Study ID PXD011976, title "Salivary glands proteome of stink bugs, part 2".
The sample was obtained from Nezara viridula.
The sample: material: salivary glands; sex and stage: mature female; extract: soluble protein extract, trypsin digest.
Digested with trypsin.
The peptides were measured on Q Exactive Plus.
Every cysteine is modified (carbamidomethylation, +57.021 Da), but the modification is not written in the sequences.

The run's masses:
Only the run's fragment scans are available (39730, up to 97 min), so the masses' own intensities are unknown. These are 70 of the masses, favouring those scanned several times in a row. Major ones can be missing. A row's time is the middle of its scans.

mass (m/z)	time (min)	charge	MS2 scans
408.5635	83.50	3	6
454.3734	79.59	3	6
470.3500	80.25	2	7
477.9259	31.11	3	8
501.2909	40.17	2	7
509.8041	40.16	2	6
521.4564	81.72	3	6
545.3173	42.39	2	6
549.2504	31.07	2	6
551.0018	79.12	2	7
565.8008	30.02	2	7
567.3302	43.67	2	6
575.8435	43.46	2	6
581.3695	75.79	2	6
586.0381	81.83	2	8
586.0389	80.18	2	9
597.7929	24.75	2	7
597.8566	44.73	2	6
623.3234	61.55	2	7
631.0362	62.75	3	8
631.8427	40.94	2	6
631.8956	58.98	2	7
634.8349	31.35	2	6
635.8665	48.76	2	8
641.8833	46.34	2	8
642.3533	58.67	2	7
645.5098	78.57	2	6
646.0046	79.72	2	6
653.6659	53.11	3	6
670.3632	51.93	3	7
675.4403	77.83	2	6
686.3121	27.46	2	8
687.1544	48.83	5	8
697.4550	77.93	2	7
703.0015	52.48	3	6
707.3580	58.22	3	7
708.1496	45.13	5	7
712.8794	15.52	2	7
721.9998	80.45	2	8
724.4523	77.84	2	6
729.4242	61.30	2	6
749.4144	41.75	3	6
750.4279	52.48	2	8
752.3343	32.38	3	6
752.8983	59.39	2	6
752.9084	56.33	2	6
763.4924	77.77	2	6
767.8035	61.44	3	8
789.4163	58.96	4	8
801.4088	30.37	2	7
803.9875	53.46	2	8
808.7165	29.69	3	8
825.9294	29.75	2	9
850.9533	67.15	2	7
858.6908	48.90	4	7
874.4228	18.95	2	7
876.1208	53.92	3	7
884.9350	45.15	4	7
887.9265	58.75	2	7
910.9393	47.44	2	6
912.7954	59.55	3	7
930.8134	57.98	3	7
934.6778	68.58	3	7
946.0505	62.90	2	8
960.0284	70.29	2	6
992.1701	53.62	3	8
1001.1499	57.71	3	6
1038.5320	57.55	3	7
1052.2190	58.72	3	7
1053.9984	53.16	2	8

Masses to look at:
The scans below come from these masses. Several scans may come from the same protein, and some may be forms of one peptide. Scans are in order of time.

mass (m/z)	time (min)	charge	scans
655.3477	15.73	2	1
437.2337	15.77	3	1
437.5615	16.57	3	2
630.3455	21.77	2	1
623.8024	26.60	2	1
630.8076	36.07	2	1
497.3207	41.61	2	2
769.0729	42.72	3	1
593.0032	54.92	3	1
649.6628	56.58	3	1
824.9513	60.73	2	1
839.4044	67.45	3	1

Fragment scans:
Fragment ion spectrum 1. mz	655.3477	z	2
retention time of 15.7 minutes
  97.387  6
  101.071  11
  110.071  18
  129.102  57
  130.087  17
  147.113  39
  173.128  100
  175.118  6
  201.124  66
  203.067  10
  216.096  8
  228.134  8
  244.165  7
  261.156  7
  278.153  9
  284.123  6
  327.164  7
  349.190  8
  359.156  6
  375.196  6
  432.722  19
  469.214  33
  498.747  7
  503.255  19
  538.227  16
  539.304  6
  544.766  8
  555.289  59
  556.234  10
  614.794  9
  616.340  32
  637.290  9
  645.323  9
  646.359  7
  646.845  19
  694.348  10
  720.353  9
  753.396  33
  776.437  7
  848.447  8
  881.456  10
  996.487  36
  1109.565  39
Fragment ions:
147.113 → y1 +K
261.156 → y3 +GG
375.196 → y4 +N
503.255 → y5 +Q
616.340 → y6 +L
753.396 → y7 +H
881.456 → y8 +Q
996.487 → y9 +D
498.747 → y9++
1109.565 → y10 +I
555.289 → y10++
201.124 → b2 +TV
694.348 → b6
129.102 → y1-H2O
130.087 → y1-NH3
432.722 → y8-NH3++
173.128 → a2
101.071 → immonium Q
110.071 → immonium H
Possible sequences: {"TVIDQHLQNGGK": "99%"}

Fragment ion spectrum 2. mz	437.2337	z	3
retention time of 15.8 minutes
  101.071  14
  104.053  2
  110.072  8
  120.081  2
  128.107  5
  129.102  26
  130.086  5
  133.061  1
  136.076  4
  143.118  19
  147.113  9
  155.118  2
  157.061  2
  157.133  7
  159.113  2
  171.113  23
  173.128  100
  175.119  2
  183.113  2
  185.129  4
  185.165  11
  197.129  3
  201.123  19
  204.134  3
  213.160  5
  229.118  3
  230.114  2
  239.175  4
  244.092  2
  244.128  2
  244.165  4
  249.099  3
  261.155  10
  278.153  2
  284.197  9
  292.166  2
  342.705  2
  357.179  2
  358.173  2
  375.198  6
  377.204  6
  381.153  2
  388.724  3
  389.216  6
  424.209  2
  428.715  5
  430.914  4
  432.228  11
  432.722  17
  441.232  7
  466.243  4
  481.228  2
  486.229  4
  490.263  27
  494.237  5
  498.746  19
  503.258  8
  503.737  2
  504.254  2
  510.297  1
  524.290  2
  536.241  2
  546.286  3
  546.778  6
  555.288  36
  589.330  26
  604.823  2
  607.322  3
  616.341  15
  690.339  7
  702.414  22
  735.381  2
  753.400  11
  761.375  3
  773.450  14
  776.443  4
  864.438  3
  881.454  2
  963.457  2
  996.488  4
The same neutral mass as scan 1, in a different charge state and at about the same time. The peaks in common include that scan's y4, y5, y6, y7, y8, y9, y9++ and y10++.
Fragment ions:
147.113 → y1 +K
204.134 → y2 +G
261.155 → y3 +G
375.198 → y4 +N
503.258 → y5 +Q
616.341 → y6 +L
753.400 → y7 +H
377.204 → y7++
881.454 → y8 +Q
441.232 → y8++
996.488 → y9 +D
498.746 → y9++
555.288 → y10++ +I
604.823 → y11++ +V
201.123 → b2 +TV
129.102 → y1-H2O
130.086 → y1-NH3
244.128 → y3-NH3
358.173 → y4-NH3
486.229 → y5-NH3
864.438 → y8-NH3
432.722 → y8-NH3++
546.286 → y10-H2O++
546.778 → y10-NH3++
183.113 → b2-H2O
173.128 → a2
185.165 → int VI-CO
213.160 → int VI
229.118 → int ID
244.092 → int DQ
357.179 → int IDQ
381.153 → int DQH
494.237 → int IDQH
101.071 → immonium Q
110.072 → immonium H
Possible sequences: {"TVIDQHLQNGGK": "99%"}

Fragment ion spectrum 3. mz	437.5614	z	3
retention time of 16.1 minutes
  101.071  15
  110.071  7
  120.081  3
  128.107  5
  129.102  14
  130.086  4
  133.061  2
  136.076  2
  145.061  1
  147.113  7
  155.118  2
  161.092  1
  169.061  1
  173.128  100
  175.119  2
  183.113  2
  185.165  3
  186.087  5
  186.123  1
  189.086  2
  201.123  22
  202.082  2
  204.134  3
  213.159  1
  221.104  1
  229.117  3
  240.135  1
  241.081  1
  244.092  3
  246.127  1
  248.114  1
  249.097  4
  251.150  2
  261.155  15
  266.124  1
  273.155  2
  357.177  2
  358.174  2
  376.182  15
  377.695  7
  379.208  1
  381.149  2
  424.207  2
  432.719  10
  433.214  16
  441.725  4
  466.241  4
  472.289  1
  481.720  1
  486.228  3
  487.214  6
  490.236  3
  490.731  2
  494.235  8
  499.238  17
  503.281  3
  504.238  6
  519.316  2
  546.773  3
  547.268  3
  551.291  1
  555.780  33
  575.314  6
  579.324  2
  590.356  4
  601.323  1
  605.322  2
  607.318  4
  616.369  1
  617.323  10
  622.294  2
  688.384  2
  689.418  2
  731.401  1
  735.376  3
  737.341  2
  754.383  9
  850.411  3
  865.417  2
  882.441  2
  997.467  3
Compared with scan 1, the neutral mass is about 0.98 Da heavier. Shared peaks include that scan's b2, y1 and y3. Shifted by that mass: scan 1's y4 to 376.182, y5 to 504.238, y6 to 617.323, y7 to 754.383, y8 to 882.441.
Fragment ions:
147.113 → y1 +K
204.134 → y2 +G
261.155 → y3 +G
376.182 → y4 +N(+0.98)
504.238 → y5 +Q
617.323 → y6 +L
754.383 → y7 +H
377.695 → y7++
882.441 → y8 +Q
441.725 → y8++
997.467 → y9 +D
499.238 → y9++
555.780 → y10++ +I
201.123 → b2 +TV
129.102 → y1-H2O
130.086 → y1-NH3
186.123 → y2-H2O
358.174 → y4-H2O
487.214 → y5-NH3
865.417 → y8-NH3
433.214 → y8-NH3++
490.236 → y9-H2O++
546.773 → y10-H2O++
547.268 → y10-NH3++
183.113 → b2-H2O
173.128 → a2
185.165 → int VI-CO
213.159 → int VI
229.117 → int ID
244.092 → int DQ
251.150 → int HL
266.124 → int QH
357.177 → int IDQ
379.208 → int QHL
381.149 → int DQH
494.235 → int IDQH
101.071 → immonium Q
110.071 → immonium H
Possible sequences: {"TVIDQHLQN(+0.98)GGK": "99%"}

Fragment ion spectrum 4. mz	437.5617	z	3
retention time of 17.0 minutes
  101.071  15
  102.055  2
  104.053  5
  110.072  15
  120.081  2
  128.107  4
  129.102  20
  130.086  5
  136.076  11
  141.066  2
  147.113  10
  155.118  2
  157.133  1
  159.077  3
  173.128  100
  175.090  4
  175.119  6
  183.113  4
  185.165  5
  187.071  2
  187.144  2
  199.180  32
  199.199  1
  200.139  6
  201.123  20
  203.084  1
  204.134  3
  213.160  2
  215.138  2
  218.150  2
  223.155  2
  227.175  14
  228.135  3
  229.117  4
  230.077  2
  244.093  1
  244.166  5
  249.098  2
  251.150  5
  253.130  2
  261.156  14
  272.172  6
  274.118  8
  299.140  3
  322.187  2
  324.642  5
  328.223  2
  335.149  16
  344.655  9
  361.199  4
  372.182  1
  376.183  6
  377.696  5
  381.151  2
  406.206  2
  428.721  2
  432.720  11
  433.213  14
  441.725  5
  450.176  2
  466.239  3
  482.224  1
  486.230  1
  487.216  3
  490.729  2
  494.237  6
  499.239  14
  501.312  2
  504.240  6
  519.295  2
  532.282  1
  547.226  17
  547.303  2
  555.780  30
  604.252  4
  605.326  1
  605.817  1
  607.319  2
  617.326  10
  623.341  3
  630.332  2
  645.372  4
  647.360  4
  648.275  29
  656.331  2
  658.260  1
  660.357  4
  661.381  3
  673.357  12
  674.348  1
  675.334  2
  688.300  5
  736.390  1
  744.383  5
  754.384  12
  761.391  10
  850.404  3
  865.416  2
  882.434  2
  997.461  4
The same precursor as scan 3. Recurring here: scan 3's y6, y7, y7++, y8, y8++, y9, y9++ and y10++.
Fragment ions:
147.113 → y1 +K
204.134 → y2 +G
261.156 → y3 +G
376.183 → y4 +N(+0.98)
504.240 → y5 +Q
617.326 → y6 +L
754.384 → y7 +H
377.696 → y7++
882.434 → y8 +Q
441.725 → y8++
997.461 → y9 +D
499.239 → y9++
555.780 → y10++ +I
201.123 → b2 +TV
129.102 → y1-H2O
130.086 → y1-NH3
487.216 → y5-NH3
865.416 → y8-NH3
433.213 → y8-NH3++
490.729 → y9-NH3++
183.113 → b2-H2O
173.128 → a2
185.165 → int VI-CO
213.160 → int VI
223.155 → int HL-CO
229.117 → int ID
230.077 → int N(+0.98)GG
244.093 → int DQ
251.150 → int HL
381.151 → int DQH
494.237 → int IDQH
101.071 → immonium Q
110.072 → immonium H
Possible sequences: {"TVIDQHLQN(+0.98)GGK": "99%"}

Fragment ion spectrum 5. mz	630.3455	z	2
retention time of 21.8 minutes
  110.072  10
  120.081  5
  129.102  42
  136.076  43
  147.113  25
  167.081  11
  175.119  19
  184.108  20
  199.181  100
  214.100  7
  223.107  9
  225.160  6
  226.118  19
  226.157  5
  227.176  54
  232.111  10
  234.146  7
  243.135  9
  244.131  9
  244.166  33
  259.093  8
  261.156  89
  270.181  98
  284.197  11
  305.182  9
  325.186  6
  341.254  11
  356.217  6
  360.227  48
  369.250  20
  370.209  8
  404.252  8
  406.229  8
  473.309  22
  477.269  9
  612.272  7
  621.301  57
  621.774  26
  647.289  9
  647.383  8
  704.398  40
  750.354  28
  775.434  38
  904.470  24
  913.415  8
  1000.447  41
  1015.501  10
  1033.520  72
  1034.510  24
Fragment ions:
147.113 → y1 +K
305.182 → y3 +TG
406.229 → y4 +T
477.269 → y5 +A
704.398 → y8 +GGL
775.434 → y9 +A
904.470 → y10 +E
1033.520 → y11 +E
227.176 → b2 +II
356.217 → b3 +E
129.102 → y1-H2O
1015.501 → y11-H2O
199.181 → a2
Possible sequences: {"IIEEAGGLATTGK": "99%"}

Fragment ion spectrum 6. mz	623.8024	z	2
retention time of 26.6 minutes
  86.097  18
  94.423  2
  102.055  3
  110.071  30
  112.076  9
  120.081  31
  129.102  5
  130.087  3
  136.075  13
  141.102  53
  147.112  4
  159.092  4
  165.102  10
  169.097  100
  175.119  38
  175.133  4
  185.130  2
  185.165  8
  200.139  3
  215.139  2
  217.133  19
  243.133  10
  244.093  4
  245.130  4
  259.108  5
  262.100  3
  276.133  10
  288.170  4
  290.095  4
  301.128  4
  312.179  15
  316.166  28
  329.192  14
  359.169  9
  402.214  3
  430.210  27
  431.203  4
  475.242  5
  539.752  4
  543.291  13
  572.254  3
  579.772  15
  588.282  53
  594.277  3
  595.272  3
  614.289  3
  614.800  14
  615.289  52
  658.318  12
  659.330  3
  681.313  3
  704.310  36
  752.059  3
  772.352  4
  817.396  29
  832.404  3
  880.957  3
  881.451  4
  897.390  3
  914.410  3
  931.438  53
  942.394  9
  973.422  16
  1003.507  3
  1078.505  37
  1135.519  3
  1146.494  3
Fragment ions: no assignments
Possible sequences: none found

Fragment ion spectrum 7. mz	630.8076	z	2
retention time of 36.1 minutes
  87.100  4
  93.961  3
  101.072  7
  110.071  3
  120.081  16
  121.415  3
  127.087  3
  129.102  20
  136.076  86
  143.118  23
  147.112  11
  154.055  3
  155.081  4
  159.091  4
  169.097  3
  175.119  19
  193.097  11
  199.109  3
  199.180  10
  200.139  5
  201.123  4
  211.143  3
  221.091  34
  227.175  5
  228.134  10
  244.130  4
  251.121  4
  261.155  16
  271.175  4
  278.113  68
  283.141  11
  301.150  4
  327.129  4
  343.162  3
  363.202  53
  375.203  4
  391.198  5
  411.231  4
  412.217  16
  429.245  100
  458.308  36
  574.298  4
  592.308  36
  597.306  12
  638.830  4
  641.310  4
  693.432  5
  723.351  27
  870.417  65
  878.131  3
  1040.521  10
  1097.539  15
Fragment ions:
147.112 → y1 +K
261.155 → y2 +N
429.245 → y4 +PA
592.308 → y5 +Y
723.351 → y6 +M
870.417 → y7 +F
1040.521 → y9 +GI
1097.539 → y10 +G
221.091 → b2 +YG
278.113 → b3 +G
391.198 → b4 +I
129.102 → y1-H2O
244.130 → y2-NH3
412.217 → y4-NH3
193.097 → a2
363.202 → a4
169.097 → int PA
228.134 → int GGI
283.141 → int PAN
375.203 → int GGIF
120.081 → immonium F
136.076 → immonium Y
Possible sequences: {"YGGIFMYPANK": "99%"}

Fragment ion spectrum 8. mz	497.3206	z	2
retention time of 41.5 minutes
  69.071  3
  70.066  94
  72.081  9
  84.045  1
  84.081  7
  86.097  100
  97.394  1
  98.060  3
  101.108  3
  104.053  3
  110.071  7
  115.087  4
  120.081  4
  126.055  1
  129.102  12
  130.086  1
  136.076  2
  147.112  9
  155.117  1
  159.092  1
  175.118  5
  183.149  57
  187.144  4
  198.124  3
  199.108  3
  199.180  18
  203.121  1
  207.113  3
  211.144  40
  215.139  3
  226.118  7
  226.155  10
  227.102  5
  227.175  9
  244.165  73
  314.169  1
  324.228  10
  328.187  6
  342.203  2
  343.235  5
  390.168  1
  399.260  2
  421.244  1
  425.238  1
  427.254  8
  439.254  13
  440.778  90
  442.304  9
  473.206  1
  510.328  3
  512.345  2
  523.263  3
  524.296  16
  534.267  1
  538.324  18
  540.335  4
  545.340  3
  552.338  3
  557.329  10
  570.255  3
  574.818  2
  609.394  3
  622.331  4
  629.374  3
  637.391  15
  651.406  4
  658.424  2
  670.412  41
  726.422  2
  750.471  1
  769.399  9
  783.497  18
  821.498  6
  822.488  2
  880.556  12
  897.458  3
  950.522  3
Fragment ions:
147.112 → y1 +K
244.165 → y2 +P
343.235 → y3 +V
442.304 → y4 +V
557.329 → y5 +D
670.412 → y6 +L
783.497 → y7 +I
880.556 → y8 +P
440.778 → y8++
211.144 → b2 +IP
324.228 → b3 +I
552.338 → b5 +LD
651.406 → b6 +V
750.471 → b7 +V
129.102 → y1-H2O
130.086 → y1-NH3
226.155 → y2-H2O
183.149 → a2
199.180 → int IL-CO
227.175 → int IL
314.169 → int DVV
328.187 → int LDV
342.203 → int ILD
427.254 → int LDVV
439.254 → int PILD
538.324 → int PILDV
637.391 → int PILDVV
70.066 → immonium P
72.081 → immonium V
84.081 → immonium K-NH3
86.097 → immonium L/I
101.108 → immonium K
Possible sequences: {"IPILDVVPK": "99%"}

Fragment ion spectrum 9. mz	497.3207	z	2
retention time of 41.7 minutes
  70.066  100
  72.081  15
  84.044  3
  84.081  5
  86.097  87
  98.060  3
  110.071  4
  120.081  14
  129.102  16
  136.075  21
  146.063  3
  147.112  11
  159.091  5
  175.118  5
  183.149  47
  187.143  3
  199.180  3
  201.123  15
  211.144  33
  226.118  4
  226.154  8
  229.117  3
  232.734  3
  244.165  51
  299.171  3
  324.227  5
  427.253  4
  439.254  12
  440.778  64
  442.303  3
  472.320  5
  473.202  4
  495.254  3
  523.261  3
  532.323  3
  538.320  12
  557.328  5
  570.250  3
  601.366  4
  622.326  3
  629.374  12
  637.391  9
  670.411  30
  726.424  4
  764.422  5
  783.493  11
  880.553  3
The same precursor as scan 8 and at about the same time. Recurring here: that scan's y1, y2, y4, y5, y6, y7, y8 and y8++.
Fragment ions:
147.112 → y1 +K
244.165 → y2 +P
442.303 → y4 +VV
557.328 → y5 +D
670.411 → y6 +L
783.493 → y7 +I
880.553 → y8 +P
440.778 → y8++
211.144 → b2 +IP
324.227 → b3 +I
129.102 → y1-H2O
226.154 → y2-H2O
183.149 → a2
201.123 → int LD-CO
229.117 → int LD
427.253 → int LDVV
439.254 → int PILD
538.320 → int PILDV
637.391 → int PILDVV
70.066 → immonium P
72.081 → immonium V
84.081 → immonium K-NH3
86.097 → immonium L/I
Possible sequences: {"IPILDVVPK": "99%"}
Apparently also in the isolation window: DPYPPPPPPPFLR, charge 3, m/z 497.27; its peaks: y1 175.118, b4 473.202, y4 532.323, b5 570.250, y5 629.374, y6 726.424

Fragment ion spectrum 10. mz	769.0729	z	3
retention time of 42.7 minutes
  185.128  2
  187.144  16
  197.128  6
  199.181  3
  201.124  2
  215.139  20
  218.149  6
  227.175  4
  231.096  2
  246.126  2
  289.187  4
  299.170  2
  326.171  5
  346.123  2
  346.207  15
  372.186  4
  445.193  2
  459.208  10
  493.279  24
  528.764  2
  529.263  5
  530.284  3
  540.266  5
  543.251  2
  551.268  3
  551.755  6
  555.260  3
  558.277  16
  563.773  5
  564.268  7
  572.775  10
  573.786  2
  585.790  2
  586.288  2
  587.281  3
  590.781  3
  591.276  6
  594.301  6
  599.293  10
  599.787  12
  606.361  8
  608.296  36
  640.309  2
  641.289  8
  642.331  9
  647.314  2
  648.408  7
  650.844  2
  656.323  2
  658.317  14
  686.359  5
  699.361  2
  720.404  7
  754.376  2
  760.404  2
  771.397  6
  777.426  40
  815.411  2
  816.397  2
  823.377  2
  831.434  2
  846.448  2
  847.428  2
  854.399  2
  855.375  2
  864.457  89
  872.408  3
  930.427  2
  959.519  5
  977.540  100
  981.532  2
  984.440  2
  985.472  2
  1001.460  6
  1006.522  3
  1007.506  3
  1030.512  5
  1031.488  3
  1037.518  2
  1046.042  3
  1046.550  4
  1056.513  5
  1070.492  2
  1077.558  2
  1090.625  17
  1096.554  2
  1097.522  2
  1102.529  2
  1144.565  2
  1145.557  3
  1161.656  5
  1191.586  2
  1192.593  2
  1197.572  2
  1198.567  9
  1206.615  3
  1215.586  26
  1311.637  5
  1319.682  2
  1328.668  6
Fragment ions:
218.149 → y2 +AK
289.187 → y3 +A
346.207 → y4 +G
493.279 → y5 +F
606.361 → y6 +I
720.404 → y7 +N
777.426 → y8 +G
864.457 → y9 +S
977.540 → y10 +L
1090.625 → y11 +I
1161.656 → y12 +A
1046.042 → y20++
1096.554 → y21++ +T
215.139 → b2 +LT
459.208 → b4 +ED
558.277 → b5 +V
815.411 → b7 +KE
1030.512 → b9 +NT
572.775 → b10++ +N
1215.586 → b11 +A
608.296 → b11++
1328.668 → b12 +I
201.124 → y2-NH3
760.404 → y8-NH3
846.448 → y9-H2O
847.428 → y9-NH3
959.519 → y10-H2O
1037.518 → y20-NH3++
197.128 → b2-H2O
326.171 → b3-H2O
540.266 → b5-H2O
563.773 → b10-H2O++
564.268 → b10-NH3++
1197.572 → b11-H2O
1198.567 → b11-NH3
599.293 → b11-H2O++
599.787 → b11-NH3++
1311.637 → b12-NH3
656.323 → b12-NH3++
187.144 → a2
530.284 → a5
185.128 → int AI
199.181 → int IL-CO
227.175 → int IL
231.096 → int TE
299.170 → int NAI
346.123 → int TED
372.186 → int KEN
445.193 → int TEDV
1046.550 → y20++ isotope
Possible sequences: {"LTEDVKENTNAILSGNIFGAAK": "99%"}

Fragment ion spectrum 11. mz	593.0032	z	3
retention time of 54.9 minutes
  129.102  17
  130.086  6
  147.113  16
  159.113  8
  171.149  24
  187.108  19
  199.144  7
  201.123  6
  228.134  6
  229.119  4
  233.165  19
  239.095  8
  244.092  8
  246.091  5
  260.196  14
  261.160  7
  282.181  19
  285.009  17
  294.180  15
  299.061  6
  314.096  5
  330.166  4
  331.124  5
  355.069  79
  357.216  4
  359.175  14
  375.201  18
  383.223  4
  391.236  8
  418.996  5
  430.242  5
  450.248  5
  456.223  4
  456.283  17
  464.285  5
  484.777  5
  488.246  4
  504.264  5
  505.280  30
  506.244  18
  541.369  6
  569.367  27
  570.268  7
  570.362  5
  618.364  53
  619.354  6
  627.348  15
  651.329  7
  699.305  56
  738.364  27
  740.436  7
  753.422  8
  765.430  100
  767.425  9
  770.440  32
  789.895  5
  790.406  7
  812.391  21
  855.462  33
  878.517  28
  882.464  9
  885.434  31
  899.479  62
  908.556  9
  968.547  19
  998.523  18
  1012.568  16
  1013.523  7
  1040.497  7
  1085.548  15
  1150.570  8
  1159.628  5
Fragment ions:
147.113 → y1 +K
260.196 → y2 +L
391.236 → y3 +M
505.280 → y4 +N
618.364 → y5 +I
765.430 → y6 +F
383.223 → y6++
878.517 → y7 +L
357.216 → b3 +KLD
456.283 → b4 +V
569.367 → b5 +L
770.440 → b7 +SN
899.479 → b8 +E
450.248 → b8++
1012.568 → b9 +L
1159.628 → b10 +F
129.102 → y1-H2O
130.086 → y1-NH3
488.246 → y4-NH3
753.422 → b7-NH3
882.464 → b8-NH3
541.369 → a5
331.124 → int SNE
359.175 → int INM
375.201 → int FIN
506.244 → int FINM
Possible sequences: {"KLDVLSNELFINMLK": "99%"}
Apparently also in the isolation window: RPSDNELLDLYGLFK, charge 3, m/z 593.98; its peaks: y2 294.180, b4 456.223, y4 464.285, y5 627.348, b6 699.305, y6 740.436, b7 812.391, y7 855.462, y8 968.547, b9 1040.497

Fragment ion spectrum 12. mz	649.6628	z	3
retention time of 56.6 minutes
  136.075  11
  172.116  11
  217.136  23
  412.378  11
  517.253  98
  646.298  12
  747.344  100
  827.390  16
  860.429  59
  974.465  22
Fragment ions:
517.253 → y4
646.298 → y5 +E
747.344 → y6 +T
860.429 → y7 +L
827.390 → b8
974.465 → b9 +F
217.136 → a2
Possible sequences: {"MLDPAIGEFLLTEPNMR": "90%"}

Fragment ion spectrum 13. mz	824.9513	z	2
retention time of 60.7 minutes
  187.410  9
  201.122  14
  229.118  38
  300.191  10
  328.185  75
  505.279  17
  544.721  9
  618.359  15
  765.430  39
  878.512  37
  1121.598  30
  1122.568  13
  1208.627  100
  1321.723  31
Compared with scan 11, this peptide measures about 128.10 Da lighter. The peaks in common include that scan's y4, y5, y6 and y7. Shifted by that mass: that scan's b3 to 229.118 (b2 here), b4 to 328.185 (b3 here).
Fragment ions:
505.279 → y4
618.359 → y5 +I
765.430 → y6 +F
878.512 → y7 +L
1121.598 → y9 +NE
1208.627 → y10 +S
1321.723 → y11 +L
229.118 → b2 +LD
328.185 → b3 +V
201.122 → a2
300.191 → a3
Possible sequences: {"LDVLSNELFINMLK": "99%"}

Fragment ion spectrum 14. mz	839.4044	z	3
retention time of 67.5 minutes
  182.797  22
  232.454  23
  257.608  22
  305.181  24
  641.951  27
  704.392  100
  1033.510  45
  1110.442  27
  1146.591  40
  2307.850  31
Compared with scan 5, the neutral mass is about 1256.51 Da heavier. Recurring here: scan 5's y3, y8 and y11.
Fragment ions:
305.181 → y3 +TGK
704.392 → y8
1033.510 → y11 +EEA
1146.591 → y12 +I
1110.442 → b9
Possible sequences: {"LMYECNPMAFIIEEAGGLATTGK": "60%"}

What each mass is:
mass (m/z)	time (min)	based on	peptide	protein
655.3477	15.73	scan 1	TVIDQHLQNGGK	Neuropeptide (A0A9P0H8L7)
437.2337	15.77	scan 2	TVIDQHLQNGGK	Neuropeptide (A0A9P0H8L7)
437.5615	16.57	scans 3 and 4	TVIDQHLQN(+0.98)GGK	Neuropeptide (A0A9P0H8L7)
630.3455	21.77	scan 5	IIEEAGGLATTGK	Fructose-1,6-bisphosphatase isozyme 2 (A0A9P0MZ91)
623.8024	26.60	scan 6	not assigned	-
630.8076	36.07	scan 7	YGGIFMYPANK	Fructose-1,6-bisphosphatase isozyme 2 (A0A9P0MZ91)
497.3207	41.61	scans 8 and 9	IPILDVVPK	Fructose-1,6-bisphosphatase isozyme 2 (A0A9P0MZ91)
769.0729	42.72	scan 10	LTEDVKENTNAILSGNIFGAAK	Neuropeptide (A0A9P0H8L7)
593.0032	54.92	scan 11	KLDVLSNELFINMLK	Fructose-1,6-bisphosphatase isozyme 2 (A0A9P0MZ91)
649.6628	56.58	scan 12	MLDPAIGEFLLTEPNMR	Fructose-1,6-bisphosphatase isozyme 2 (A0A9P0MZ91)
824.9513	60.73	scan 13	LDVLSNELFINMLK	Fructose-1,6-bisphosphatase isozyme 2 (A0A9P0MZ91)
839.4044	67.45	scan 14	LMYECNPMAFIIEEAGGLATTGK (uncertain)	Fructose-1,6-bisphosphatase isozyme 2 (A0A9P0MZ91), if the peptide is right

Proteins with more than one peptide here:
- Scans 1, 2, 3, 4 and 10: 2 peptides of Neuropeptide (NEZAVI_LOCUS7255, A0A9P0H8L7). These scans cover residues 51-72 and 84-95 of its 345 residues.
- Scans 5, 7, 8, 9, 11, 12 and 13: 6 peptides of Fructose-1,6-bisphosphatase isozyme 2 (NEZAVI_LOCUS15493, A0A9P0MZ91). These scans cover residues 74-88, 188-204, 260-270 and 289-310 of its 337 residues. Scan 14 may belong here too.